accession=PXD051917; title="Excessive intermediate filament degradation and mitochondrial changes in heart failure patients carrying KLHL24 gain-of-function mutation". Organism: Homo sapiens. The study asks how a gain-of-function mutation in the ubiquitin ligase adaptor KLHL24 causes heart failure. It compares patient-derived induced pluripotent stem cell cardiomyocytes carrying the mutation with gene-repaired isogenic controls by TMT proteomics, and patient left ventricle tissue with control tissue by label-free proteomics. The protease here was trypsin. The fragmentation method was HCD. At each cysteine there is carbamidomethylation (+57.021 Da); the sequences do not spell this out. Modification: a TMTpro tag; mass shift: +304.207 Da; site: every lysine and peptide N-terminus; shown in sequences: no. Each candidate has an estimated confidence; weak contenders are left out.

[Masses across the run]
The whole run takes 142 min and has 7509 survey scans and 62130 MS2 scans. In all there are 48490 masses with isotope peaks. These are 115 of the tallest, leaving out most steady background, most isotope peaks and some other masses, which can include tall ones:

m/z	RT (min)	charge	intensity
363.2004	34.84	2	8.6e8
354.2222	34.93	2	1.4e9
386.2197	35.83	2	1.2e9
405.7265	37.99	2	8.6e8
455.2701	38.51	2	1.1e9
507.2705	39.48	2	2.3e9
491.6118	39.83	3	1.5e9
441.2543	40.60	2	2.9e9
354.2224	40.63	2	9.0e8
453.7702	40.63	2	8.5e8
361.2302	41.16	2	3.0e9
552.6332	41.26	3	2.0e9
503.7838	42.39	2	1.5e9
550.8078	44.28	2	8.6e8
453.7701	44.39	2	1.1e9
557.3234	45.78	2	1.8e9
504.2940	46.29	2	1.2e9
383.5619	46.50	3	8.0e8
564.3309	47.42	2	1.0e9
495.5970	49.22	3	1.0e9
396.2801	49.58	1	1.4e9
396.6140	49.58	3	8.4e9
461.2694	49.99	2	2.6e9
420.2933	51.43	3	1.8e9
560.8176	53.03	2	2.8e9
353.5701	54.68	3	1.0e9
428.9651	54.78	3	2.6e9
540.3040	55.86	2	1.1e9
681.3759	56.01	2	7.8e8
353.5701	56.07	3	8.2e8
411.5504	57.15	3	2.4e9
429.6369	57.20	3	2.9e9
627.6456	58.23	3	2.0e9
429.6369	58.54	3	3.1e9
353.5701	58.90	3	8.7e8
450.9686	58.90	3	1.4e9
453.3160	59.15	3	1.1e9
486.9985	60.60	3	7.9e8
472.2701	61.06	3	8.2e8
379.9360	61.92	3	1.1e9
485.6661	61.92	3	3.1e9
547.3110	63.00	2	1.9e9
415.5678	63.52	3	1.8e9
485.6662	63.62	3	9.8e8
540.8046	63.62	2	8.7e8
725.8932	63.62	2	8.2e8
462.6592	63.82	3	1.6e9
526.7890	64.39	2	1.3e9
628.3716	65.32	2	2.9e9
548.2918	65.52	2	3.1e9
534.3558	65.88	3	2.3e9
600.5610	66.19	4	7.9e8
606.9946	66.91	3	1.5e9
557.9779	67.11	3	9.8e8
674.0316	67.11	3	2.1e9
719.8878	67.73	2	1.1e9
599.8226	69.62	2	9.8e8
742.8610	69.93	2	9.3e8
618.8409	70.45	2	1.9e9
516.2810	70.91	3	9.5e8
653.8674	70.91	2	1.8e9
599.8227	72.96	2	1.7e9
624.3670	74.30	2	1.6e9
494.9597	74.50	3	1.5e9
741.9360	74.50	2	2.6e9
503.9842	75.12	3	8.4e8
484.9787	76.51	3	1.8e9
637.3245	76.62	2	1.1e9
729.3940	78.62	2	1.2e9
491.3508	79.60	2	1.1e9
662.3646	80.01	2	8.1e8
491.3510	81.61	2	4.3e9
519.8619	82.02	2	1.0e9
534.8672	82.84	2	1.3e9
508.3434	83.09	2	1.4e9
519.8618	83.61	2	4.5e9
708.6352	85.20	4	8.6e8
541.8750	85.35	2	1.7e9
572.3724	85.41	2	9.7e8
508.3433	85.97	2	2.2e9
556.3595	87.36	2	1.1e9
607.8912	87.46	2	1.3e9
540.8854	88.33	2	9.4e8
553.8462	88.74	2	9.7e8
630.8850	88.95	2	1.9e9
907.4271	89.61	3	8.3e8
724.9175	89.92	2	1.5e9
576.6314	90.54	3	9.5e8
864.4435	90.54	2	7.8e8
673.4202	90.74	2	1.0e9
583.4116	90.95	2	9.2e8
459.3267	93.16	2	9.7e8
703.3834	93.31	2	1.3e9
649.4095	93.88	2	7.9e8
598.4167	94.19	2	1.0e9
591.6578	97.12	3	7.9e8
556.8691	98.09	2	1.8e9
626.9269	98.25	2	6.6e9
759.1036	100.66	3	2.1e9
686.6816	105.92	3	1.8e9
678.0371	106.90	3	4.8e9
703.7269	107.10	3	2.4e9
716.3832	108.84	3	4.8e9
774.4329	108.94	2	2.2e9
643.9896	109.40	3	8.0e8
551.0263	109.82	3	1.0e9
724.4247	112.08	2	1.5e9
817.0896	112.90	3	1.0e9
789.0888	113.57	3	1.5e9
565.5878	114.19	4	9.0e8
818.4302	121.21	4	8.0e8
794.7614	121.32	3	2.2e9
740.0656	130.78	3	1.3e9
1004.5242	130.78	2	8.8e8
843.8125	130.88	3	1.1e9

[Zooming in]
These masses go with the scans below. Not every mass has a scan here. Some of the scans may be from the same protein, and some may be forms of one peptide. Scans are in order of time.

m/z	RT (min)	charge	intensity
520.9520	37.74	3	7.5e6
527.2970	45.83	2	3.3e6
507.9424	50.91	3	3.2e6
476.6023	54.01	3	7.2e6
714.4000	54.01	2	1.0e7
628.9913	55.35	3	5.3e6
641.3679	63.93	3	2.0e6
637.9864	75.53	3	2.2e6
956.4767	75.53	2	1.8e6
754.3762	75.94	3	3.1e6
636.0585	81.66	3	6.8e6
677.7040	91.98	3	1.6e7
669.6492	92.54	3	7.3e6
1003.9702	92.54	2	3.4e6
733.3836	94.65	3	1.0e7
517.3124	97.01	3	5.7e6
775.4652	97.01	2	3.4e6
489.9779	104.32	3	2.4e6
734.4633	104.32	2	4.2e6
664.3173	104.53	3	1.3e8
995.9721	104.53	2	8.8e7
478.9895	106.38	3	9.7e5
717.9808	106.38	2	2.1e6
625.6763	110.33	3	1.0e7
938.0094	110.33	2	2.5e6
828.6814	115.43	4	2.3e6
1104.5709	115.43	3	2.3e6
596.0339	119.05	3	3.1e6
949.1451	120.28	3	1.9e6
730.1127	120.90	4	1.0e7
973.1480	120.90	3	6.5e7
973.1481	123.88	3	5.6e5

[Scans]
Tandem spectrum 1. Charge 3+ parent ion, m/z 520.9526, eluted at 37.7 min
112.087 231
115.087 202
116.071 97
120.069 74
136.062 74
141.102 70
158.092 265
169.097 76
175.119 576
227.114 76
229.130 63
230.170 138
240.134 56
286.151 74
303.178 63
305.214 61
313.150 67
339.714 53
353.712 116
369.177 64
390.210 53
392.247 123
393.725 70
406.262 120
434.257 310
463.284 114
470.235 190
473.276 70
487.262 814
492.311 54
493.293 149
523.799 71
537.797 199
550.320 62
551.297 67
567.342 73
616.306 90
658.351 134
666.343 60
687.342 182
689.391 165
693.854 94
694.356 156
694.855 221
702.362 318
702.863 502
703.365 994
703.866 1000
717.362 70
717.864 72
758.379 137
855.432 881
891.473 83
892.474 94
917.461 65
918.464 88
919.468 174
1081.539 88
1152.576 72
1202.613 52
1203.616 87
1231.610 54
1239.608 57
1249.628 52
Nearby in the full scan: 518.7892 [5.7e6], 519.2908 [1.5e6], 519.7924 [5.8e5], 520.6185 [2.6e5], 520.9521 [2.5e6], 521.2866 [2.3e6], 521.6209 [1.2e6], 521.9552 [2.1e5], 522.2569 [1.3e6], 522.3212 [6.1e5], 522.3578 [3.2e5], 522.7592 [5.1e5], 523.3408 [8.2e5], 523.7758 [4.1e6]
What each peak is: imm(R-NH3) = 112.087, internal-PA-CO = 141.102, y1-NH3+ = 158.092, internal-PA = 169.097, y1+ = 175.119, y2-NH3+ = 229.130, internal-PAA = 240.134, y3-NH3+ = 286.151, y3+ = 303.178, whole tag = 305.214, internal-PSGA = 313.150, b4++ = 353.712, internal-PAAE = 369.177, y4+ = 390.210, b1+ = 392.247, b5-NH3++ = 393.725, b2+ = 463.284, y5-NH3+ = 470.235, b7++ = 473.276, y5+ = 487.262, b8++ = 537.797, b3+ = 550.320, y6+ = 616.306, b11++ = 658.351, y7+ = 687.342, b4-NH3+ = 689.391, y8+ = 758.379, y9+ = 855.432, y11-NH3+ = 1081.539, y12-NH3+ = 1152.576
Likeliest peptide: SASRPAAEPSGAR
Estimated probability: 99%
Alternatives: none close

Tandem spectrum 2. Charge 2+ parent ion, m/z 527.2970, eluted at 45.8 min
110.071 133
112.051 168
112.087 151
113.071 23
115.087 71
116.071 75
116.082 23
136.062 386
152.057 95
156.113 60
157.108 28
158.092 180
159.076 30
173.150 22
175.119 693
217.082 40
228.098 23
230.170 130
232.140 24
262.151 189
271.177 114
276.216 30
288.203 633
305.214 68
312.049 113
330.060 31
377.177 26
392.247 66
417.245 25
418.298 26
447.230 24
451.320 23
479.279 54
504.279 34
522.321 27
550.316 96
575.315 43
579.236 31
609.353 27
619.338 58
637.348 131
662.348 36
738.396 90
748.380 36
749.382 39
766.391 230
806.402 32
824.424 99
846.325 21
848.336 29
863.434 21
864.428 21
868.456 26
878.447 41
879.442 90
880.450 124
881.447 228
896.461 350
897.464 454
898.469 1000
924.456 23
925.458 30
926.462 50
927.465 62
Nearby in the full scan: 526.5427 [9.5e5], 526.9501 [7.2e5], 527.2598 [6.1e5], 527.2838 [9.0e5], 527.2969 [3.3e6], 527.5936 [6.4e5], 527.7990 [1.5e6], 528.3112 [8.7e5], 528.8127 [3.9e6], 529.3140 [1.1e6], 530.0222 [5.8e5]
What each peak is: imm(R-NH3) = 112.087, y1-H2O+ = 157.108, y1-NH3+ = 158.092, y1+ = 175.119, y2-NH3+ = 271.177, y2+ = 288.203, whole tag = 305.214, b1+ = 392.247, y3+ = 417.245, b2+ = 479.279, y4+ = 504.279, a3+ = 522.321, b3+ = 550.316, y5+ = 575.315, a4+ = 609.353, b4-H2O+ = 619.338, b4+ = 637.348, y6+ = 662.348, a5+ = 738.396, b5-H2O+ = 748.380, b5+ = 766.391
Likeliest peptide: SSASELR
Estimated probability: 99%
Alternatives: none close

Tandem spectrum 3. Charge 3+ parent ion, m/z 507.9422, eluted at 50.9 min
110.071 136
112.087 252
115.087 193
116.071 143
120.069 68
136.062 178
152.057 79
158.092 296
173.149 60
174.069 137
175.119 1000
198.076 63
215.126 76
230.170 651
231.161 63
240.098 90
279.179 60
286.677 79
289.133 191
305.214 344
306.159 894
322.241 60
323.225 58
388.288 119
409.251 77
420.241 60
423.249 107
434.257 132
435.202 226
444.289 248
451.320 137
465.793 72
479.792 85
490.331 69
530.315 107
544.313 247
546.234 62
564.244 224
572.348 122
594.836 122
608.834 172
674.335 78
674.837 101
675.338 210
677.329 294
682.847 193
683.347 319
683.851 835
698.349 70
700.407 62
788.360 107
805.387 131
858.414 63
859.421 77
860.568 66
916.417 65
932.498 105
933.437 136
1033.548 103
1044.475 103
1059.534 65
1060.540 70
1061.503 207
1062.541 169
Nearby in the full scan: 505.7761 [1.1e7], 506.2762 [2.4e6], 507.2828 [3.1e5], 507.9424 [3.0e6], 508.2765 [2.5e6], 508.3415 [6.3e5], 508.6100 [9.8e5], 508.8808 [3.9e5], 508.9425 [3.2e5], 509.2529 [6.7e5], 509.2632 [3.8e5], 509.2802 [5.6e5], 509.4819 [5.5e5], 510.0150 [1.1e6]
What each peak is: imm(R-NH3) = 112.087, y1-NH3+ = 158.092, y1+ = 175.119, b1++ = 231.161, b2-NH3++ = 286.677, y2-NH3+ = 289.133, whole tag = 305.214, y2+ = 306.159, b4++ = 423.249, y3+ = 435.202, b5++ = 479.792, b6++ = 544.313, y4-H2O+ = 546.234, y4+ = 564.244, b2-NH3+ = 572.348, b7++ = 608.834, y5+ = 677.329, b3-NH3+ = 700.407, y6-NH3+ = 788.360, y6+ = 805.387, y7-NH3+ = 916.417, y7+ = 933.437, y8-NH3+ = 1044.475, y8+ = 1061.503
Likeliest peptide: RQQQLEEMR
Estimated probability: 99%
Alternatives: none close

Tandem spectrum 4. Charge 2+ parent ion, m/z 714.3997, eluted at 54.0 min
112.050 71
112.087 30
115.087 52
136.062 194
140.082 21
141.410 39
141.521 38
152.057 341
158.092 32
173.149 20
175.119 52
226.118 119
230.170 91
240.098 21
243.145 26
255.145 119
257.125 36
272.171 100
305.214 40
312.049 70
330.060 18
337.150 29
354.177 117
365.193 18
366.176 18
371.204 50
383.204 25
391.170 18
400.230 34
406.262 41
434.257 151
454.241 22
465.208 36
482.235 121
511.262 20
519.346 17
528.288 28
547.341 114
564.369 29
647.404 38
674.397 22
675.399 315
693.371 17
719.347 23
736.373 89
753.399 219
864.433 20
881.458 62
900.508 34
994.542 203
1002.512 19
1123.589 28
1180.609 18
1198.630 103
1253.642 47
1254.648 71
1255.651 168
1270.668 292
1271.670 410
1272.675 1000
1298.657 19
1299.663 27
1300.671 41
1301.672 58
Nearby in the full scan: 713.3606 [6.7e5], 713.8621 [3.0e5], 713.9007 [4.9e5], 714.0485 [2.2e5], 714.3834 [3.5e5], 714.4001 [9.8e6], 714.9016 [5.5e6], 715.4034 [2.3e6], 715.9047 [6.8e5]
What each peak is: imm(R-NH3) = 112.087, y1-NH3+ = 158.092, y1+ = 175.119, y2-NH3+ = 255.145, y2+ = 272.171, whole tag = 305.214, internal-QPQ = 354.177, y3-NH3+ = 383.204, y3+ = 400.230, a1+ = 406.262, b1+ = 434.257, internal-QPQQ = 482.235, y4-NH3+ = 511.262, a2+ = 519.346, y4+ = 528.288, b2+ = 547.341, a3+ = 647.404, b3+ = 675.399, y6-NH3+ = 736.373, y6+ = 753.399, y7-NH3+ = 864.433, y7+ = 881.458, b5+ = 900.508, y8+ = 994.542
Likeliest peptide: ELQPQQQPR
Estimated probability: 99%
Alternatives: none close

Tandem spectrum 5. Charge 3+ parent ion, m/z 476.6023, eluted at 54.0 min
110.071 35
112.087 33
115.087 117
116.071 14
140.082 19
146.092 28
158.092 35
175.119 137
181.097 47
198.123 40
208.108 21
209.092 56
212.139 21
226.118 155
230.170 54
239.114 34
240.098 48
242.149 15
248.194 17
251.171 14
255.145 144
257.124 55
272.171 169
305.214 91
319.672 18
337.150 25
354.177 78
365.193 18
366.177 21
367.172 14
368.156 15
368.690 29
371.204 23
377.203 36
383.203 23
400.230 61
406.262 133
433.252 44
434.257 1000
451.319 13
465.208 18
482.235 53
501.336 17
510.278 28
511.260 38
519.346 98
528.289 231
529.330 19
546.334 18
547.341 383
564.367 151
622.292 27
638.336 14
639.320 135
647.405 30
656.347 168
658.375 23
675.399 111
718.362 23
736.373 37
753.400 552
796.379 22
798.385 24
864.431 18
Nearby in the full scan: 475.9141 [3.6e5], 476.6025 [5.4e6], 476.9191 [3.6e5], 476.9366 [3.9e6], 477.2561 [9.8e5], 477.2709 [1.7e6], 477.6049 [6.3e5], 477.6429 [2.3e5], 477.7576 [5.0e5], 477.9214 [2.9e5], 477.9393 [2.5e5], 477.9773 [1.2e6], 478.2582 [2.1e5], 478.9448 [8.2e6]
Same neutral mass as scan 4, in a different charge state and at about the same time. Shared peaks include that scan's b1+, b2+, b3+, y1+, y2+, y3+, y4+ and y6+.
What each peak is: imm(R-NH3) = 112.087, y1-NH3+ = 158.092, y1+ = 175.119, internal-QP-CO = 198.123, internal-QP = 226.118, internal-LQ = 242.149, y2-NH3+ = 255.145, internal-QQ = 257.124, y2+ = 272.171, whole tag = 305.214, internal-QPQ = 354.177, y6-NH3++ = 368.690, y6++ = 377.203, y3-NH3+ = 383.203, y3+ = 400.230, a1+ = 406.262, b1+ = 434.257, internal-QPQQ = 482.235, y4-H2O+ = 510.278, y4-NH3+ = 511.260, a2+ = 519.346, y4+ = 528.289, b2-H2O+ = 529.330, b2+ = 547.341, y5-NH3+ = 639.320, a3+ = 647.405, y5+ = 656.347, b3-NH3+ = 658.375, b3+ = 675.399, y6-NH3+ = 736.373, y6+ = 753.400, y7-NH3+ = 864.431
Likeliest peptide: ELQPQQQPR
Estimated probability: 99%
Alternatives: none close

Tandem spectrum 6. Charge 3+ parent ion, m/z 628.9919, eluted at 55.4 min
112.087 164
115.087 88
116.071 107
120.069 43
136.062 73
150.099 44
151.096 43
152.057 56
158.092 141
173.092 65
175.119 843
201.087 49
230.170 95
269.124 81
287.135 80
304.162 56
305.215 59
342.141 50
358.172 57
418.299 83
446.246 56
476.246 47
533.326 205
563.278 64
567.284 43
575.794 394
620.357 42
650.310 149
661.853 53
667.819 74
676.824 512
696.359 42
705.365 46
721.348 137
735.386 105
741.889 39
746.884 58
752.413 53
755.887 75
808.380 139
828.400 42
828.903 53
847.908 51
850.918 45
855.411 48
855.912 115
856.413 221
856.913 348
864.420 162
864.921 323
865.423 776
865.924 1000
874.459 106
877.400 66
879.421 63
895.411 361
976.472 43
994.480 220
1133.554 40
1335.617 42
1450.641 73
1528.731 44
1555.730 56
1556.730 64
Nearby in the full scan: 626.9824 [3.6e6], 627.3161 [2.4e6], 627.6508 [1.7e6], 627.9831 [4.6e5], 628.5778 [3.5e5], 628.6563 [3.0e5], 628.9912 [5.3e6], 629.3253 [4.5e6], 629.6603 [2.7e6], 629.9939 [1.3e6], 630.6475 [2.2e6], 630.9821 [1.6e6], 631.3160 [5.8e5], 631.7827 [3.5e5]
What each peak is: imm(R-NH3) = 112.087, y1-NH3+ = 158.092, internal-TA = 173.092, y1+ = 175.119, internal-AE = 201.087, y2-NH3+ = 287.135, y2+ = 304.162, whole tag = 305.215, y3-NH3+ = 358.172, b1+ = 418.299, b5++ = 446.246, y4+ = 476.246, b2+ = 533.326, y5+ = 563.278, y11-NH3++ = 567.284, y11++ = 575.794, b3+ = 620.357, y6+ = 650.310, b10++ = 661.853, y13-H2O++ = 667.819, y13++ = 676.824, b11-H2O++ = 696.359, b11++ = 705.365, y7+ = 721.348, b4+ = 735.386, b12-H2O++ = 746.884, b12++ = 755.887, y8+ = 808.380, b5-NH3+ = 874.459, y9-H2O+ = 877.400, y9+ = 895.411, y10-H2O+ = 976.472, y10+ = 994.480, y11-NH3+ = 1133.554, y13-NH3+ = 1335.617, y14-NH3+ = 1450.641
Likeliest peptide: LDSDRVSSASSTAER
Estimated probability: 99%
Alternatives: none close

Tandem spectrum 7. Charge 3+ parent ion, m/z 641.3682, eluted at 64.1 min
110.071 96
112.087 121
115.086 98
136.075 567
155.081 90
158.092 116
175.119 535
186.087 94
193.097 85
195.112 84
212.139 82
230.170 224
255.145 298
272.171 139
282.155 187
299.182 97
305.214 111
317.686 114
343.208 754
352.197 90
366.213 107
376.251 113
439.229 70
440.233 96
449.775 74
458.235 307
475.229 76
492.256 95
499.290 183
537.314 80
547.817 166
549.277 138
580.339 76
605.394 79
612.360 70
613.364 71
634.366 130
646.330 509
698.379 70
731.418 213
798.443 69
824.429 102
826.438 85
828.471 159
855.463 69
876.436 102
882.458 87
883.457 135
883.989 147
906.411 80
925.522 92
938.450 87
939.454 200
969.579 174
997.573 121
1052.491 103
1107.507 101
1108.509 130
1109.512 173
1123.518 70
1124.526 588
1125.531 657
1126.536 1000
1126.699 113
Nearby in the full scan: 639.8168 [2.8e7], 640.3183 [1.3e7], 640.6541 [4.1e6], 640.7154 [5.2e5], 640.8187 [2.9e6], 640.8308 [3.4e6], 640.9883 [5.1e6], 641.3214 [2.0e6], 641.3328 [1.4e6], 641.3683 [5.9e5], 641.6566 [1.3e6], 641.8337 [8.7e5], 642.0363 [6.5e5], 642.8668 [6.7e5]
What each peak is: imm(R-NH3) = 112.087, y1-NH3+ = 158.092, y1+ = 175.119, y2-NH3+ = 255.145, y2+ = 272.171, whole tag = 305.214, y6++ = 317.686, y3-NH3+ = 352.197, y7++ = 366.213, b7++ = 499.290, y5+ = 537.314, b8++ = 547.817, y6+ = 634.366, y7+ = 731.418, y8+ = 828.471, y9+ = 925.522, a7+ = 969.579, b7+ = 997.573
Likeliest peptide: ERAPPAAPPPPPAPPR
Estimated probability: 90%
Alternatives: none close

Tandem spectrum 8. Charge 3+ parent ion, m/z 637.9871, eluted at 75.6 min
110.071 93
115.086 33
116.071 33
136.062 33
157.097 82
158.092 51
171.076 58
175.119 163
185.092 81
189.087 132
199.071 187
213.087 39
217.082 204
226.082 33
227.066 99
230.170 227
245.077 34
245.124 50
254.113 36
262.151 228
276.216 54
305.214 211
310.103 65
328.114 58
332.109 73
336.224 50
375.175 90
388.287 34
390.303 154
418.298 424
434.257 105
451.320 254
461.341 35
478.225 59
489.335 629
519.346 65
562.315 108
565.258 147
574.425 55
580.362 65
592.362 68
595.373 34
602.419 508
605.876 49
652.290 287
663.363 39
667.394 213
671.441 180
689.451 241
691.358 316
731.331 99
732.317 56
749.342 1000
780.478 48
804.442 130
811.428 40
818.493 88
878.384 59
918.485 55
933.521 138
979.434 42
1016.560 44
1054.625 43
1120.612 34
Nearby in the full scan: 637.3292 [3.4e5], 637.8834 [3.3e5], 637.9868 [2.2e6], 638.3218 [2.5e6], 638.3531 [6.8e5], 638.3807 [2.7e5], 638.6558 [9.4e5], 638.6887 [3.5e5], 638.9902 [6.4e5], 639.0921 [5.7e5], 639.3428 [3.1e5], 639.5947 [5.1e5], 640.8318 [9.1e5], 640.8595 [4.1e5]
What each peak is: internal-PS-CO = 157.097, y1-NH3+ = 158.092, y1+ = 175.119, internal-PS = 185.092, internal-SE-CO = 189.087, internal-SE-H2O = 199.071, internal-SE = 217.082, internal-ED-H2O = 227.066, internal-ED = 245.077, y2-NH3+ = 245.124, y2+ = 262.151, whole tag = 305.214, internal-SED = 332.109, y7++ = 375.175, a1+ = 390.303, b1+ = 418.298, a2+ = 461.341, y4+ = 478.225, b2+ = 489.335, y5+ = 565.258, a3+ = 574.425, b3+ = 602.419, y6+ = 652.290, b4-H2O+ = 671.441, b4+ = 689.451, y7-H2O+ = 731.331, y7-NH3+ = 732.317, y7+ = 749.342, b5+ = 818.493, y8+ = 878.384, b6+ = 933.521, y9+ = 979.434, b7-H2O+ = 1016.560
Likeliest peptide: LALSEDTEPSSSESR
Estimated probability: 99%
Alternatives: none close
Probably co-isolated: EQELNQSISEK [z=3] - y1+ = 451.320, b2+ = 562.315, y2+ = 580.362, y3+ = 667.394, b3+ = 691.358, y4+ = 780.478, b4+ = 804.442, b5+ = 918.485

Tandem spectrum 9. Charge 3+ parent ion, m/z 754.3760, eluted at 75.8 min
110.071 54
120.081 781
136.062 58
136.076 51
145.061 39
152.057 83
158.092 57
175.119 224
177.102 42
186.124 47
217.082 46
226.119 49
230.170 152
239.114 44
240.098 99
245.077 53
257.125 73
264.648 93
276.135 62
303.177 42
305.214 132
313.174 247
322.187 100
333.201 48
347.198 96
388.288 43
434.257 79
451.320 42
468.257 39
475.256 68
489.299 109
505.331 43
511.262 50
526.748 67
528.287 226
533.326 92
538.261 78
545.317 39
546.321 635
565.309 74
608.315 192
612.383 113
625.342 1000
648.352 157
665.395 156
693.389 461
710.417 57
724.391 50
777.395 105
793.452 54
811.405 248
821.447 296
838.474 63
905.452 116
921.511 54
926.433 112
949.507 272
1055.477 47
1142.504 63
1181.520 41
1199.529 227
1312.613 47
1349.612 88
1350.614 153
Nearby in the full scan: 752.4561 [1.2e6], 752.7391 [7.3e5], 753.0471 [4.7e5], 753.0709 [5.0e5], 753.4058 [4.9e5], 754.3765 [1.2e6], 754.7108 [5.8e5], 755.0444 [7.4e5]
What each peak is: imm(F) = 120.081, internal-SG = 145.061, y1-NH3+ = 158.092, y1+ = 175.119, internal-SE = 217.082, internal-PQ = 226.119, internal-ED = 245.077, internal-QQ = 257.125, y4++ = 264.648, internal-FQ = 276.135, y2+ = 303.177, whole tag = 305.214, y5++ = 313.174, b2+ = 489.299, y4-NH3+ = 511.262, y4+ = 528.287, b3+ = 546.321, y5-NH3+ = 608.315, y5+ = 625.342, a4+ = 665.395, b4+ = 693.389, a5+ = 793.452, y7+ = 811.405, b5+ = 821.447, a6+ = 921.511, y8+ = 926.433, b6+ = 949.507, y9+ = 1055.477, y10+ = 1142.504, y11-H2O+ = 1181.520, y11+ = 1199.529, y12+ = 1312.613
Likeliest peptide: PSGFQQIGSEDGEPPQQR
Estimated probability: 99%
Alternatives: none close

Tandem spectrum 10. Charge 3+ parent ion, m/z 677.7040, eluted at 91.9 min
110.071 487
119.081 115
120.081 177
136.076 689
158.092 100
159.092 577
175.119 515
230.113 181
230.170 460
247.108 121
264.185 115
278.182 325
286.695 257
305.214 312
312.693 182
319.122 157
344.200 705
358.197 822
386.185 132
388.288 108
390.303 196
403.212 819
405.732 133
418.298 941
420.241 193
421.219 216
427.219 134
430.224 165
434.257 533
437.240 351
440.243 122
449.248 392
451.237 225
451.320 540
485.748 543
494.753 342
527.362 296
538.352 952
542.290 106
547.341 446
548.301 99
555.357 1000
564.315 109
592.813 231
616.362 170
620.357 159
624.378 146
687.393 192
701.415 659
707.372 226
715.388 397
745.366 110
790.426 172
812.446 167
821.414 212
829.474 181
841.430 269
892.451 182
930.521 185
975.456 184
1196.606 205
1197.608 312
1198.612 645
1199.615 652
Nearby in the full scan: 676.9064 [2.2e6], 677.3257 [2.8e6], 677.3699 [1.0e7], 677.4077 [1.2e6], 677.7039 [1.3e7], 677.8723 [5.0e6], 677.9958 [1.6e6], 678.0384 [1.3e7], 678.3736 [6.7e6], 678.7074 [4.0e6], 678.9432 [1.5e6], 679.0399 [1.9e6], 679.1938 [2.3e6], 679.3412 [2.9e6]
What each peak is: imm(H) = 110.071, imm(Y) = 136.076, imm(W) = 159.092, internal-TQ = 230.113, b2++ = 278.182, whole tag = 305.214, b3++ = 358.197, a1+ = 390.303, b1+ = 418.298, b4++ = 451.237, y1+ = 451.320, b5-H2O++ = 485.748, b5++ = 494.753, a2+ = 527.362, y2+ = 538.352, b6-H2O++ = 542.290, b2+ = 555.357, b7-H2O++ = 592.813, a3+ = 687.393, y3+ = 701.415, b3+ = 715.388, y4-NH3+ = 812.446, y4+ = 829.474, y5+ = 930.521
Likeliest peptide: LHCWSLTQYSK
Estimated probability: 99%
Alternatives: none close
Probably co-isolated: EICNAYTELNDPMR [z=3] - y1+ = 175.119, y3+ = 403.212, b2+ = 547.341, b3+ = 707.372, y6+ = 745.366, b4+ = 821.414, b5+ = 892.451, y8+ = 975.456

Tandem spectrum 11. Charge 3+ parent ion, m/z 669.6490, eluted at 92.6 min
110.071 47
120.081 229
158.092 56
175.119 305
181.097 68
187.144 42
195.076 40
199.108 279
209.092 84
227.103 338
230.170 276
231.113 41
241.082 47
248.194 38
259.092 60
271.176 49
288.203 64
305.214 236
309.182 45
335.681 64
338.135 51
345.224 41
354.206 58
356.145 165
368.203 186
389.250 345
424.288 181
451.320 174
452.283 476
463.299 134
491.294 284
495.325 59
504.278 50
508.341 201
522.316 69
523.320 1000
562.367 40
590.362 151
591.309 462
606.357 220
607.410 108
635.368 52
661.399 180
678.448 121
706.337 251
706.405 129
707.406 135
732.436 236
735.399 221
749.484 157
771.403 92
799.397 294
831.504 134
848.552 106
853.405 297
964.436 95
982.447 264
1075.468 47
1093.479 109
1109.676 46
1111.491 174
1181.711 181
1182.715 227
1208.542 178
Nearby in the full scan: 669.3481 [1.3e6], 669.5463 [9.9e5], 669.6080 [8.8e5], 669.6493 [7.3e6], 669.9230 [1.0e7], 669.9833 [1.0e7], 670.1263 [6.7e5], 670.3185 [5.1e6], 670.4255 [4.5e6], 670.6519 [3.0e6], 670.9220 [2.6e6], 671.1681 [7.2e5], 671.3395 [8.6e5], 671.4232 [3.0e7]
What each peak is: imm(F) = 120.081, y1-NH3+ = 158.092, y1+ = 175.119, internal-EP-CO = 199.108, internal-EP-H2O = 209.092, internal-EP = 227.103, internal-EE-H2O = 241.082, internal-EE = 259.092, y2-NH3+ = 271.176, y2+ = 288.203, whole tag = 305.214, internal-EPE-H2O = 338.135, internal-EPE = 356.145, y3+ = 389.250, a1+ = 424.288, b1+ = 452.283, a2+ = 495.325, y4+ = 504.278, b2+ = 523.320, y5+ = 591.309, b3-CH4SO+ = 606.357, y6+ = 706.337, b4-CH4SO+ = 735.399, a4+ = 771.403, b4+ = 799.397, y7+ = 853.405, y8-H2O+ = 964.436, y8+ = 982.447, y9-H2O+ = 1093.479, y9+ = 1111.491, y10+ = 1208.542
Likeliest peptide: FAM(ox)EPEEFDSDTLR
Estimated probability: 99%
Alternatives: none close
Probably co-isolated: WVAAVGK [z=2] - y1+ = 451.320, y2+ = 508.341, b2+ = 590.362, y3+ = 607.410, b3+ = 661.399, y4+ = 678.448, b4+ = 732.436, y5+ = 749.484, b5+ = 831.504, y6+ = 848.552

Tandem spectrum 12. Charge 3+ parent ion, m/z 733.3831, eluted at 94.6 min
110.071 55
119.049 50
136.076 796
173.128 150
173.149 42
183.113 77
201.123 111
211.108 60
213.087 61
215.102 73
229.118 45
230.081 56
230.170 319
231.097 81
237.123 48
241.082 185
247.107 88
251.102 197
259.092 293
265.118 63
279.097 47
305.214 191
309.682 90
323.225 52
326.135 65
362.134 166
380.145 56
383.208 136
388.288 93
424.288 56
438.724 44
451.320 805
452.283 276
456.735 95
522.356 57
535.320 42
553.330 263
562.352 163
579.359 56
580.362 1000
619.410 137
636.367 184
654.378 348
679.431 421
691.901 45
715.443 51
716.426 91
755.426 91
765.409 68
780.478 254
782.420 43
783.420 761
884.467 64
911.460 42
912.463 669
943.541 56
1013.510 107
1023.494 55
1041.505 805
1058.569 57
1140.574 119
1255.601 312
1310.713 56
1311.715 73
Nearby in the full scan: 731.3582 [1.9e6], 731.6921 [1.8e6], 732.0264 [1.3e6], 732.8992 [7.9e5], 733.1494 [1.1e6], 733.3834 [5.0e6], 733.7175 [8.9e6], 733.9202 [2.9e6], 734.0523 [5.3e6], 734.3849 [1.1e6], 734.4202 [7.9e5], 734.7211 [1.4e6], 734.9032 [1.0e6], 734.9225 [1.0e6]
What each peak is: imm(Y) = 136.076, internal-TV-CO = 173.128, internal-TV-H2O = 183.113, internal-TV = 201.123, internal-EV-H2O = 211.108, internal-TE-H2O = 213.087, internal-VD = 215.102, internal-EV = 229.118, internal-TE = 231.097, internal-YT-CO = 237.123, internal-EE-H2O = 241.082, internal-YT-H2O = 247.107, internal-DY-CO = 251.102, internal-EE = 259.092, internal-YT = 265.118, internal-DY = 279.097, whole tag = 305.214, internal-DYT-H2O = 362.134, internal-DYT = 380.145, a1+ = 424.288, y1+ = 451.320, b1+ = 452.283, b2-H2O+ = 535.320, b2+ = 553.330, y2-H2O+ = 562.352, y2+ = 580.362, b3-H2O+ = 636.367, b3+ = 654.378, y3+ = 679.431, a4+ = 755.426, b4-H2O+ = 765.409, y4+ = 780.478, b4+ = 783.420, a5+ = 884.467, b5+ = 912.463, y5+ = 943.541, a6+ = 1013.510, b6-H2O+ = 1023.494, b6+ = 1041.505, y6+ = 1058.569, b7+ = 1140.574, b8+ = 1255.601
Likeliest peptide: FTTEEEVDYTVEK
Estimated probability: 99%
Alternatives: none close

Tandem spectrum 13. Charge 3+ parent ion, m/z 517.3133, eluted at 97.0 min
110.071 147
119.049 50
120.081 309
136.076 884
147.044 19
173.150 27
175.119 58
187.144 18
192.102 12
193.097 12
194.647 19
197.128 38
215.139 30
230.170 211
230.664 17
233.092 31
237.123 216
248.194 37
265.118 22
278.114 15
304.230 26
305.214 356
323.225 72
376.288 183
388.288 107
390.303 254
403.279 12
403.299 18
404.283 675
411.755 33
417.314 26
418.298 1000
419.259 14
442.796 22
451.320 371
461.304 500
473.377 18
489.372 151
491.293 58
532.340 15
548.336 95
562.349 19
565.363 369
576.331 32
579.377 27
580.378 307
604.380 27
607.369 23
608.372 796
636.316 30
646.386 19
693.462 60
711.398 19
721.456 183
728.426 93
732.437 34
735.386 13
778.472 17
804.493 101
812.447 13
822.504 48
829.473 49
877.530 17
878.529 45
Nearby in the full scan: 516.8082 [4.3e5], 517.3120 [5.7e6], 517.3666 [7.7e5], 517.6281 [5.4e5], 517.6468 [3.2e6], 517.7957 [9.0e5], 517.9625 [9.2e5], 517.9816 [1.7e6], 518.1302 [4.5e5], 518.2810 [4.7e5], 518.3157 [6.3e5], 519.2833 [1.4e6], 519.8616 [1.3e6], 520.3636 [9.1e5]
What each peak is: imm(F) = 120.081, imm(Y) = 136.076, internal-IT-CO = 187.144, internal-IT-H2O = 197.128, internal-IT = 215.139, internal-TY-CO = 237.123, internal-TY = 265.118, internal-YN = 278.114, whole tag = 305.214, a1+ = 376.288, b1+ = 404.283, y1+ = 451.320, b2+ = 461.304, y2-NH3+ = 548.336, y2+ = 565.363, a3+ = 580.378, b3+ = 608.372, a4+ = 693.462, y3-NH3+ = 711.398, b4+ = 721.456, y3+ = 728.426, b5-H2O+ = 804.493, y4-NH3+ = 812.447, b5+ = 822.504, y4+ = 829.473
Likeliest peptide: VGFITYNK
Estimated probability: 99%
Alternatives: none close

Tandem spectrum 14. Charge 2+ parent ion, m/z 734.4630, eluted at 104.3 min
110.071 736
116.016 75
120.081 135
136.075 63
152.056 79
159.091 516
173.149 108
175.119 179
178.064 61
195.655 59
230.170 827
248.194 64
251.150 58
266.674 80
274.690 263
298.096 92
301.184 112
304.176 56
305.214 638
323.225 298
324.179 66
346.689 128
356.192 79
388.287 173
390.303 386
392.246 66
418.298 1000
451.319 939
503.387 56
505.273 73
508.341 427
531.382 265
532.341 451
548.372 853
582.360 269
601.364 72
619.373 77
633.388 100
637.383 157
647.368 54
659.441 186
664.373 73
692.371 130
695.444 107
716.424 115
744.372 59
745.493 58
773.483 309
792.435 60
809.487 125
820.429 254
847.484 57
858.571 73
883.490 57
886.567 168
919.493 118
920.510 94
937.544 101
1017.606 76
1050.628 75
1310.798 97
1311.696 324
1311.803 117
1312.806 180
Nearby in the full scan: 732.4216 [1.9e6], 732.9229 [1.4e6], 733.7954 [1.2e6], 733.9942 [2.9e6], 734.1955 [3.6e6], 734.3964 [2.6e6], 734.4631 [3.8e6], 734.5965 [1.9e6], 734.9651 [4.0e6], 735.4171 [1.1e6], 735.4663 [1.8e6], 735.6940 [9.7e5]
What each peak is: whole tag = 305.214, internal-IQN = 356.192, a1+ = 390.303, b1+ = 418.298, y1+ = 451.319, a2+ = 503.387, b2+ = 531.382, y2+ = 582.360, b3+ = 659.441, y3+ = 695.444, a4+ = 745.493, b4+ = 773.483, y4+ = 809.487, a5+ = 858.571, b5+ = 886.567, y5-NH3+ = 920.510, y5+ = 937.544, b6+ = 1017.606, y6+ = 1050.628
Likeliest peptide: LIQNIMK
Estimated probability: 99%
Alternatives: none close

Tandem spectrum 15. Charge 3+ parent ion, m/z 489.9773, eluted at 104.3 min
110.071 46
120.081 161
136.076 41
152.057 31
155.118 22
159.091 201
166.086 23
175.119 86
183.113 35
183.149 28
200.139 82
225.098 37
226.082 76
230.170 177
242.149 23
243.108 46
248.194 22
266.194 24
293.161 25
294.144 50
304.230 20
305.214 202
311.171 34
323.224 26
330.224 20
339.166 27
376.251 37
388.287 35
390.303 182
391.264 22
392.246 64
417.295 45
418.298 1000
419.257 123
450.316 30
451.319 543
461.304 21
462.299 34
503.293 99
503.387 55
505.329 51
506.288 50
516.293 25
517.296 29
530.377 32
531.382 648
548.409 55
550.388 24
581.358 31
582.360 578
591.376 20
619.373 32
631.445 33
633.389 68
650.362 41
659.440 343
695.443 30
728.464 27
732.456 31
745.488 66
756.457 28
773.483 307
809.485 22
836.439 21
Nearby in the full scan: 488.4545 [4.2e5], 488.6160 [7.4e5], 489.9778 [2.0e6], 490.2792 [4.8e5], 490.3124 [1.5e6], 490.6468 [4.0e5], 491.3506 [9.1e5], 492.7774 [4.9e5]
Same neutral mass as scan 14, in a different charge state and at about the same time. Recurring here: scan 14's b1+, b2+, b3+, b4+, y1+, y2+, y3+ and y4+.
What each peak is: internal-IQ = 242.149, internal-QN = 243.108, whole tag = 305.214, a1+ = 390.303, b1+ = 418.298, y1+ = 451.319, a2+ = 503.387, b2+ = 531.382, y2+ = 582.360, a3+ = 631.445, b3+ = 659.440, y3+ = 695.443, a4+ = 745.488, b4-NH3+ = 756.457, b4+ = 773.483, y4+ = 809.485
Likeliest peptide: LIQNIMK
Estimated probability: 99%
Alternatives: none close

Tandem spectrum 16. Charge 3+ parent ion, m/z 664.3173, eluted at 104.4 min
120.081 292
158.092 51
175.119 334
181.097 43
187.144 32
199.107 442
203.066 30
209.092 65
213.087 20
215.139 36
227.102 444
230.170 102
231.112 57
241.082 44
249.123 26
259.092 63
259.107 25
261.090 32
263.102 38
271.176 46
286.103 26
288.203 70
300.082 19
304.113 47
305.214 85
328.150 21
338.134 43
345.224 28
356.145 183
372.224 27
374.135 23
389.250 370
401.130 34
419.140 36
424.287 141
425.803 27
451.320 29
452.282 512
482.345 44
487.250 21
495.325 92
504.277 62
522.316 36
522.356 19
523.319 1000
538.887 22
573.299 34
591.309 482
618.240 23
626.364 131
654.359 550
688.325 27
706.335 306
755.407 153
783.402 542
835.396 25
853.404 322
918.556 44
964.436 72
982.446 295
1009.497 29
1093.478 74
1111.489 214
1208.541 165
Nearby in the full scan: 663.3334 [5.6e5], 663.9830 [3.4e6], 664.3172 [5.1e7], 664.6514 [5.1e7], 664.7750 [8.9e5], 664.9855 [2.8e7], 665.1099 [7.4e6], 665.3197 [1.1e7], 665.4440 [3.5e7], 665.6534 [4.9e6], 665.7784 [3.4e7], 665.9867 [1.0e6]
Against scan 11, the neutral mass is about 16.00 Da lighter. Recurring here: scan 11's y3+, y4+, y5+, y6+, y7+, y8+, y9+ and y10+. Shifted by that mass: scan 11's b4+ to 783.402.
What each peak is: imm(F) = 120.081, y1-NH3+ = 158.092, y1+ = 175.119, internal-TL-CO = 187.144, internal-EP-CO = 199.107, internal-DS = 203.066, internal-EP-H2O = 209.092, internal-TL = 215.139, internal-EP = 227.102, internal-EE-H2O = 241.082, internal-EE = 259.092, internal-ME = 261.090, internal-FD = 263.102, y2-NH3+ = 271.176, internal-SDT-H2O = 286.103, y2+ = 288.203, internal-SDT = 304.113, whole tag = 305.214, internal-EPE-H2O = 338.134, internal-EPE = 356.145, y3-NH3+ = 372.224, y3+ = 389.250, internal-DSDT = 419.140, a1+ = 424.287, b1+ = 452.282, y4-NH3+ = 487.250, a2+ = 495.325, y4+ = 504.277, b2+ = 523.319, y5-H2O+ = 573.299, y5+ = 591.309, internal-PEEFD = 618.240, a3+ = 626.364, b3+ = 654.359, y6-H2O+ = 688.325, y6+ = 706.335, a4+ = 755.407, b4+ = 783.402, y7-H2O+ = 835.396, y7+ = 853.404, y8-H2O+ = 964.436, y8+ = 982.446, b6+ = 1009.497, y9-H2O+ = 1093.478, y9+ = 1111.489, y10+ = 1208.541
Likeliest peptide: FAMEPEEFDSDTLR
Estimated probability: 99%
Alternatives: none close

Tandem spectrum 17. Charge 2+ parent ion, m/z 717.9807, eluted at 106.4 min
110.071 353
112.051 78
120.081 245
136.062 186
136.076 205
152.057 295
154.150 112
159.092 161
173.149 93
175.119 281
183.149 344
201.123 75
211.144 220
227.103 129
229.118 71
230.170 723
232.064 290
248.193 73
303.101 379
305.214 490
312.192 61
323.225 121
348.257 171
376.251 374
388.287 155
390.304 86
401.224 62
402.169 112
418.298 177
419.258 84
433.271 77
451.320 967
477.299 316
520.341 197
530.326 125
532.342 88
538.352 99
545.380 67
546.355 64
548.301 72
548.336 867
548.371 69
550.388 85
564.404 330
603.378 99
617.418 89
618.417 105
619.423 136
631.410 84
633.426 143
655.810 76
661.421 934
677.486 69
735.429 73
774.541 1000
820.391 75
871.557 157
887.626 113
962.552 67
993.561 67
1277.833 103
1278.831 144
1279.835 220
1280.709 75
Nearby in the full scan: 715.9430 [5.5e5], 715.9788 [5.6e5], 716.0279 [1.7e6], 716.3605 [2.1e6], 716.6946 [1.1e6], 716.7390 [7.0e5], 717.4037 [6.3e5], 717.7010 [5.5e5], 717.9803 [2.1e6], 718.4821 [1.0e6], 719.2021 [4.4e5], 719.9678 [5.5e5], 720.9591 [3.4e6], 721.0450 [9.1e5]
What each peak is: internal-LP-CO = 183.149, internal-LP = 211.144, whole tag = 305.214, a1+ = 348.257, b1+ = 376.251, y1+ = 451.320, b2+ = 477.299, a3+ = 520.341, b3-H2O+ = 530.326, b3+ = 548.336, y2+ = 564.404, a4+ = 633.426, b4+ = 661.421, y3+ = 677.486, y4+ = 774.541, b6+ = 871.557, y5+ = 887.626
Likeliest peptide: ATALPLLK
Estimated probability: 99%
Alternatives: none close

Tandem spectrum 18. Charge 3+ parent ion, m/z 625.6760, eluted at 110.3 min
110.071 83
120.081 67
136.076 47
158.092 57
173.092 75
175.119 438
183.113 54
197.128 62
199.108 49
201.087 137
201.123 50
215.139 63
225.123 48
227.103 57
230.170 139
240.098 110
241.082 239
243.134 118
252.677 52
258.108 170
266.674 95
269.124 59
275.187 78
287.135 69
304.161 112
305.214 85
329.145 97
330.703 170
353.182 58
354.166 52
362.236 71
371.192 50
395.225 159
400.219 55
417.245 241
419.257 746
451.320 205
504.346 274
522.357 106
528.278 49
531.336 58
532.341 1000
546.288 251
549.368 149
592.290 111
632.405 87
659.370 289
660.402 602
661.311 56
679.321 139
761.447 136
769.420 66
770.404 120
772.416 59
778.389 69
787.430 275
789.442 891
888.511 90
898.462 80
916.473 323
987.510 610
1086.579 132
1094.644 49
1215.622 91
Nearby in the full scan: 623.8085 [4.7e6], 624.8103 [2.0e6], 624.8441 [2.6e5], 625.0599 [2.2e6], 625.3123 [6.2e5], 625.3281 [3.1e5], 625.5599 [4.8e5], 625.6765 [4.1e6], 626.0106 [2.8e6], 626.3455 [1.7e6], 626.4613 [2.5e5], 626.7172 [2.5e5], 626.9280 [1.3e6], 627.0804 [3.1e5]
What each peak is: y1-NH3+ = 158.092, internal-AE-CO = 173.092, y1+ = 175.119, internal-AE = 201.087, internal-LE-CO = 215.139, internal-LE-H2O = 225.123, internal-QE-H2O = 240.098, internal-LE = 243.134, internal-QE = 258.108, y2-NH3+ = 287.135, y2+ = 304.161, whole tag = 305.214, internal-AEQ = 329.145, internal-LQE-H2O = 353.182, b1+ = 362.236, internal-LQE = 371.192, y3-NH3+ = 400.219, y3+ = 417.245, b2+ = 419.257, a3+ = 504.346, y4-H2O+ = 528.278, b3+ = 532.341, y4+ = 546.288, a4+ = 632.405, y5+ = 659.370, b4+ = 660.402, a5+ = 761.447, y6-H2O+ = 769.420, y6-NH3+ = 770.404, b5-NH3+ = 772.416, y6+ = 787.430, b5+ = 789.442, b6+ = 888.511, y7-H2O+ = 898.462, y7+ = 916.473, y8+ = 987.510, y9+ = 1086.579, y10+ = 1215.622
Likeliest peptide: GGLQEVAEQLELER
Estimated probability: 99%
Alternatives: none close

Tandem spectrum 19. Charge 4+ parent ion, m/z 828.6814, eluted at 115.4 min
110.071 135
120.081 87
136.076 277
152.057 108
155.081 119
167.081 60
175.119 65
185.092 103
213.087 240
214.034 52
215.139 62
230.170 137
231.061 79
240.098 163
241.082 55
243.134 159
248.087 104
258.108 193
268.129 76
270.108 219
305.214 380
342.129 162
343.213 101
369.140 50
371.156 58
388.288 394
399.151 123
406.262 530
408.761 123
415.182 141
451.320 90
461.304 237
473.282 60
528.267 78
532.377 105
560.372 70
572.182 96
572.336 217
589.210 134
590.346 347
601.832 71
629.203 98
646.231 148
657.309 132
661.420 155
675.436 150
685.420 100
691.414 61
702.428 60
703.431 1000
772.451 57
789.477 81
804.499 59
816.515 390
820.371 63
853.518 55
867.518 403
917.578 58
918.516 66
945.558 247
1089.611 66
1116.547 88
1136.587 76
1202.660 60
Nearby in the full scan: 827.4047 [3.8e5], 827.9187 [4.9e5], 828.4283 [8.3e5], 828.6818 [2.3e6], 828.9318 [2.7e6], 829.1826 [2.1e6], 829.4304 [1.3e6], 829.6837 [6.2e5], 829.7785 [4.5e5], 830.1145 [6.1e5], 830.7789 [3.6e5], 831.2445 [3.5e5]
What each peak is: imm(Y) = 136.076, internal-GP = 155.081, internal-PS-H2O = 167.081, internal-PS = 185.092, internal-PD = 213.087, internal-LE-CO = 215.139, y2-NH3+ = 231.061, internal-EQ-H2O = 240.098, internal-LE = 243.134, y2+ = 248.087, internal-EQ = 258.108, internal-GPD = 270.108, whole tag = 305.214, internal-PDE = 342.129, internal-GPDE = 399.151, b1+ = 406.262, internal-PSTE = 415.182, internal-PSTEL = 528.267, internal-VK = 532.377, y5-NH3+ = 572.182, b3-H2O+ = 572.336, y5+ = 589.210, b3+ = 590.346, y6-NH3+ = 629.203, y6+ = 646.231, internal-PSTELE = 657.309, internal-EVK = 661.420, a4+ = 675.436, b4-H2O+ = 685.420, b4+ = 703.431, internal-QEVK = 789.477, b5+ = 816.515, b10++ = 867.518, b6+ = 945.558, b8+ = 1202.660
Likeliest peptide: TPSLLEQEVKPSTELEYLGPDEND
Estimated probability: 90%
Alternatives: none close

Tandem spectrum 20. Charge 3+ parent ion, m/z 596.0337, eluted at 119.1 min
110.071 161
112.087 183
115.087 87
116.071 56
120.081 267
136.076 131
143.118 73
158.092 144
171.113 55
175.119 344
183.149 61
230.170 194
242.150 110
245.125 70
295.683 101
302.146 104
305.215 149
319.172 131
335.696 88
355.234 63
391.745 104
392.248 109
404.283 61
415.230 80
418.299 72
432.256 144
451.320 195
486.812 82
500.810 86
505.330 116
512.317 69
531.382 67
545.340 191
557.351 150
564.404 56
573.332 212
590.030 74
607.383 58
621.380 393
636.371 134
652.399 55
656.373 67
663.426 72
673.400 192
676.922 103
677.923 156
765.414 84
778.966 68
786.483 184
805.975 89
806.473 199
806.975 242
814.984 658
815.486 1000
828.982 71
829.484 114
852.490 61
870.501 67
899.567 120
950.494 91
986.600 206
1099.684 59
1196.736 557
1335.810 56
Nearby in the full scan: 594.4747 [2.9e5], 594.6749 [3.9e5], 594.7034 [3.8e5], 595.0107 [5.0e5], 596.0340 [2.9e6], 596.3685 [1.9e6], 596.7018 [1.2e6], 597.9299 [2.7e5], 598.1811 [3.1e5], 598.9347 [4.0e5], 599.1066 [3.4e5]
What each peak is: imm(R-NH3) = 112.087, internal-LG-CO = 143.118, y1-NH3+ = 158.092, internal-LG = 171.113, y1+ = 175.119, internal-LQ = 242.150, y2-NH3+ = 245.125, b2++ = 295.683, y3-NH3+ = 302.146, whole tag = 305.215, y3+ = 319.172, b3-NH3++ = 335.696, internal-LLQ = 355.234, b4-H2O++ = 391.745, y4-NH3+ = 415.230, y4+ = 432.256, b6++ = 500.810, y5+ = 545.340, b7++ = 557.351, b2-NH3+ = 573.332, prec-H2O+++ = 590.030, b8++ = 621.380, internal-PLSLLQ = 652.399, y6-NH3+ = 656.373, y6+ = 673.400, y12++ = 676.922, b9++ = 677.923, y7+ = 786.483, b5-NH3+ = 870.501, y8+ = 899.567, y9+ = 986.600, y10+ = 1099.684, y11+ = 1196.736, y12-NH3+ = 1335.810
Likeliest peptide: ERPLSLLQLLGSR
Estimated probability: 99%
Alternatives: none close

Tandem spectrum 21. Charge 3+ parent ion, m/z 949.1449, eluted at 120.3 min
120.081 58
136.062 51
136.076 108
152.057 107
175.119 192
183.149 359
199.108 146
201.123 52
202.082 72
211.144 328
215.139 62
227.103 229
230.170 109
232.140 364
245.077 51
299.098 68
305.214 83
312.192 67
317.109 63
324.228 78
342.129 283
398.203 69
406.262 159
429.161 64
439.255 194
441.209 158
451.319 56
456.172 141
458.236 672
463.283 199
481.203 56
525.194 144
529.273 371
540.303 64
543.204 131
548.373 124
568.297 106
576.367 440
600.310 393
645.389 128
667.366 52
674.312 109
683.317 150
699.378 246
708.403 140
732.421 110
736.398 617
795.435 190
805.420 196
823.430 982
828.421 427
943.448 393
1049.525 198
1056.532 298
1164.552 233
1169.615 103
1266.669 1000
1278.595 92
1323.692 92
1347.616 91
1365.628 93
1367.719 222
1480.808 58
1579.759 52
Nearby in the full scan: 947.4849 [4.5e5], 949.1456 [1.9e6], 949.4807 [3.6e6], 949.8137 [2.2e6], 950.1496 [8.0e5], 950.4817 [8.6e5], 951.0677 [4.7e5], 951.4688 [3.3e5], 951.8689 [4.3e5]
What each peak is: y1+ = 175.119, internal-PL-CO = 183.149, internal-TP = 199.108, internal-SL = 201.123, internal-NS = 202.082, internal-PL = 211.144, internal-LT = 215.139, internal-PE = 227.103, y2+ = 232.140, internal-ED = 245.077, internal-DNS-H2O = 299.098, whole tag = 305.214, internal-LTP = 312.192, internal-DNS = 317.109, internal-PLL = 324.228, internal-PED = 342.129, b1+ = 406.262, internal-SPED = 429.161, internal-PLLD = 439.255, y4-NH3+ = 441.209, internal-PEDN = 456.172, y4+ = 458.236, b2+ = 463.283, y5+ = 529.273, internal-PEDNS = 543.204, a3+ = 548.373, internal-PLLDE = 568.297, b3+ = 576.367, y6+ = 600.310, internal-PLLDEV = 667.366, y7+ = 699.378, a4+ = 708.403, b4+ = 736.398, a5+ = 795.435, b5-H2O+ = 805.420, b5+ = 823.430, y8+ = 828.421, y9+ = 943.448, b7+ = 1049.525, y10+ = 1056.532, b8+ = 1164.552, y11+ = 1169.615, y12+ = 1266.669, b9+ = 1278.595, b10-H2O+ = 1347.616, b10+ = 1365.628, y13+ = 1367.719, y14+ = 1480.808, b12+ = 1579.759
Likeliest peptide: TGLCSPEDNSLTPLLDEVAAPEGR
Estimated probability: 99%
Alternatives: none close

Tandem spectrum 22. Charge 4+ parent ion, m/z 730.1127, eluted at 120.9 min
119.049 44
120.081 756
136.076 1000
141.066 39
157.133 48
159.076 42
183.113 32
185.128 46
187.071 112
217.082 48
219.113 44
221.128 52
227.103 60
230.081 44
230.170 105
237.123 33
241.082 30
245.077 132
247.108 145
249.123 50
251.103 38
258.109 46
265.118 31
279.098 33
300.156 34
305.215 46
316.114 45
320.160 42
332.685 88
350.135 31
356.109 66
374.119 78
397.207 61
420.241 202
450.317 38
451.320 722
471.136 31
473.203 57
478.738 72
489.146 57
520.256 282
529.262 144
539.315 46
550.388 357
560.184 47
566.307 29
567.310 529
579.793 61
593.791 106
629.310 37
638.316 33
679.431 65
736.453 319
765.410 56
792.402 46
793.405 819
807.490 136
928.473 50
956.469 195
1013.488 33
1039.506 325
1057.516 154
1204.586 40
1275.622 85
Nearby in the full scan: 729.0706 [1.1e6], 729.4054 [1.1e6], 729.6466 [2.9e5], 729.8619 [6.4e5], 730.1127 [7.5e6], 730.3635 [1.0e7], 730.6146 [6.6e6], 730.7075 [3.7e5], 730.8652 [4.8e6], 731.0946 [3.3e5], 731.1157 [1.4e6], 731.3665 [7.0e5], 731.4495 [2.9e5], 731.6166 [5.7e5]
What each peak is: imm(F) = 120.081, imm(Y) = 136.076, internal-AI-CO = 157.133, internal-AD-CO = 159.076, internal-AI = 185.128, internal-AD = 187.071, internal-DE-CO = 217.082, internal-FA = 219.113, internal-TF-CO = 221.128, internal-PE = 227.103, internal-YT-CO = 237.123, internal-DE = 245.077, internal-YT-H2O = 247.108, internal-TF = 249.123, internal-DY-CO = 251.103, internal-AGE = 258.109, internal-YT = 265.118, internal-DY = 279.098, internal-IAD = 300.156, whole tag = 305.215, internal-ADE = 316.114, internal-TFA = 320.160, internal-DYA = 350.135, internal-DEE-H2O = 356.109, internal-DEE = 374.119, b1+ = 420.241, y1+ = 451.320, internal-DEED = 489.146, a2+ = 539.315, y2+ = 550.388, b2+ = 567.310, y3+ = 679.431, y4+ = 736.453, a4+ = 765.410, b4+ = 793.405, y5+ = 807.490, a5+ = 928.473, b5+ = 956.469, b6-H2O+ = 1039.506, b6+ = 1057.516, b7+ = 1204.586, b8+ = 1275.622
Likeliest peptide: DFPEYTFAIADEEDYAGEVK
Estimated probability: 99%
Alternatives: none close

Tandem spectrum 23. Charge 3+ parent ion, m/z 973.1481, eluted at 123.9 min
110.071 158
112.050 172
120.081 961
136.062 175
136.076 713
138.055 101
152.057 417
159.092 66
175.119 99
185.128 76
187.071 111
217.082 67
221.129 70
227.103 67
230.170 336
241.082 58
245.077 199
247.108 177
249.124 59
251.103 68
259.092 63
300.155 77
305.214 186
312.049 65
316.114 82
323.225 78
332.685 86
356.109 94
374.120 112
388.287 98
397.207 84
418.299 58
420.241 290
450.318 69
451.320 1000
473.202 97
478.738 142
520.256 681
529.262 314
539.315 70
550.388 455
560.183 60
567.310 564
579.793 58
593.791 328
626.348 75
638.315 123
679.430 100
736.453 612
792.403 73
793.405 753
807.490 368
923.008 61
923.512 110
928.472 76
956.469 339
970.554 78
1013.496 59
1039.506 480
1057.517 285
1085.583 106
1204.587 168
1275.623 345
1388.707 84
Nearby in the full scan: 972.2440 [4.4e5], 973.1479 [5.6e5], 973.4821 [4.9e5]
Same neutral mass as scan 22, at another charge, but 3 min later. The peaks in common include scan 22's b6+, b7+, b8+, y1+, y2+, y3+, y4+ and y5+.
What each peak is: imm(F) = 120.081, imm(Y) = 136.076, internal-AI = 185.128, internal-AD = 187.071, internal-DE-CO = 217.082, internal-TF-CO = 221.129, internal-PE = 227.103, internal-EE-H2O = 241.082, internal-DE = 245.077, internal-TF = 249.124, internal-EE = 259.092, internal-IAD = 300.155, whole tag = 305.214, internal-ADE = 316.114, internal-DEE-H2O = 356.109, internal-DEE = 374.120, b1+ = 420.241, y1+ = 451.320, a2+ = 539.315, y2+ = 550.388, b2+ = 567.310, y3+ = 679.430, y4+ = 736.453, b4+ = 793.405, y5+ = 807.490, a5+ = 928.472, b5+ = 956.469, y6+ = 970.554, b6-H2O+ = 1039.506, b6+ = 1057.517, y7+ = 1085.583, b7+ = 1204.587, b8+ = 1275.623, b9+ = 1388.707
Likeliest peptide: DFPEYTFAIADEEDYAGEVK
Estimated probability: 99%
Alternatives: none close

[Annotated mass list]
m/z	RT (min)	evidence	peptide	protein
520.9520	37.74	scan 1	SASRPAAEPSGAR	FAM171A2
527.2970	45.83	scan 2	SSASELR	FAM171A2
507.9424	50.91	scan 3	RQQQLEEMR	AFDN
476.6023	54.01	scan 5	ELQPQQQPR	AFDN
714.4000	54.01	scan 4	ELQPQQQPR	AFDN
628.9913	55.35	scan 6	LDSDRVSSASSTAER	AFDN
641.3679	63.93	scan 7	ERAPPAAPPPPPAPPR	FAM171A2
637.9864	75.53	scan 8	LALSEDTEPSSSESR	FAM171A2
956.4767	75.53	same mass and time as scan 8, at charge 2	LALSEDTEPSSSESR	FAM171A2
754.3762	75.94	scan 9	PSGFQQIGSEDGEPPQQR	SLC2A4
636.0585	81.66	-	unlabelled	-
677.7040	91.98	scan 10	LHCWSLTQYSK	GYG1
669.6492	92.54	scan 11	FAM(ox)EPEEFDSDTLR	PDIA4
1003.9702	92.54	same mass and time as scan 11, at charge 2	FAM(ox)EPEEFDSDTLR	PDIA4
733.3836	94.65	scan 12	FTTEEEVDYTVEK	NFS1
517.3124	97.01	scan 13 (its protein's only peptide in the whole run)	VGFITYNK	SEC24D (rests on one peptide)
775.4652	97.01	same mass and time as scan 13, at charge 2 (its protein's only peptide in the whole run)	VGFITYNK	SEC24D (rests on one peptide)
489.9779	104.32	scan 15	LIQNIMK	NFS1
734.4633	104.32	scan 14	LIQNIMK	NFS1
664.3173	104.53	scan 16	FAMEPEEFDSDTLR	PDIA4
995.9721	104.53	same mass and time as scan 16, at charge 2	FAMEPEEFDSDTLR	PDIA4
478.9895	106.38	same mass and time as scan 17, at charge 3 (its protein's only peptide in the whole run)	ATALPLLK	RCL1 (rests on one peptide)
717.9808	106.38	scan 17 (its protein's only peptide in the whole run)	ATALPLLK	RCL1 (rests on one peptide)
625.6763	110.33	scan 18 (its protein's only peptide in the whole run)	GGLQEVAEQLELER	CNOT7 (rests on one peptide)
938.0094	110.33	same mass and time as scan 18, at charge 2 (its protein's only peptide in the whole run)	GGLQEVAEQLELER	CNOT7 (rests on one peptide)
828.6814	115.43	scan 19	TPSLLEQEVKPSTELEYLGPDEND	SLC2A4
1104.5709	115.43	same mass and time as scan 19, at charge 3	TPSLLEQEVKPSTELEYLGPDEND	SLC2A4
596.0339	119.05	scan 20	ERPLSLLQLLGSR	SLC2A4
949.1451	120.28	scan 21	TGLCSPEDNSLTPLLDEVAAPEGR	FAM171A2
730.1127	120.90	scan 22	DFPEYTFAIADEEDYAGEVK	PDIA4
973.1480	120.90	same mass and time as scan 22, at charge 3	DFPEYTFAIADEEDYAGEVK	PDIA4
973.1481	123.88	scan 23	DFPEYTFAIADEEDYAGEVK	PDIA4

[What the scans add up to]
- Scans 1, 2, 7, 8 and 21: 5 peptides of Protein FAM171A2 (FAM171A2, A8MVW0). These scans cover residues 422-434, 708-762 and 780-786 of its 826 residues.
- Scans 3, 4, 5 and 6: 3 peptides of Afadin (AFDN, P55196). These scans cover residues 555-569, 1480-1488 and 1612-1620 of its 1824 residues.
- Scans 9, 19 and 20: 3 peptides of Solute carrier family 2, facilitated glucose transporter member 4 (SLC2A4, P14672). These scans cover residues 2-19, 270-282 and 486-509 of its 509 residues.
- Scans 11, 16, 22 and 23: 2 peptides of Protein disulfide-isomerase A4 (PDIA4, P13667). These scans cover residues 444-463 and 486-499 of its 645 residues.
- Scans 12, 14 and 15: 2 peptides of Cysteine desulfurase (NFS1, Q9Y697). These scans cover residues 329-335 and 413-425 of its 457 residues.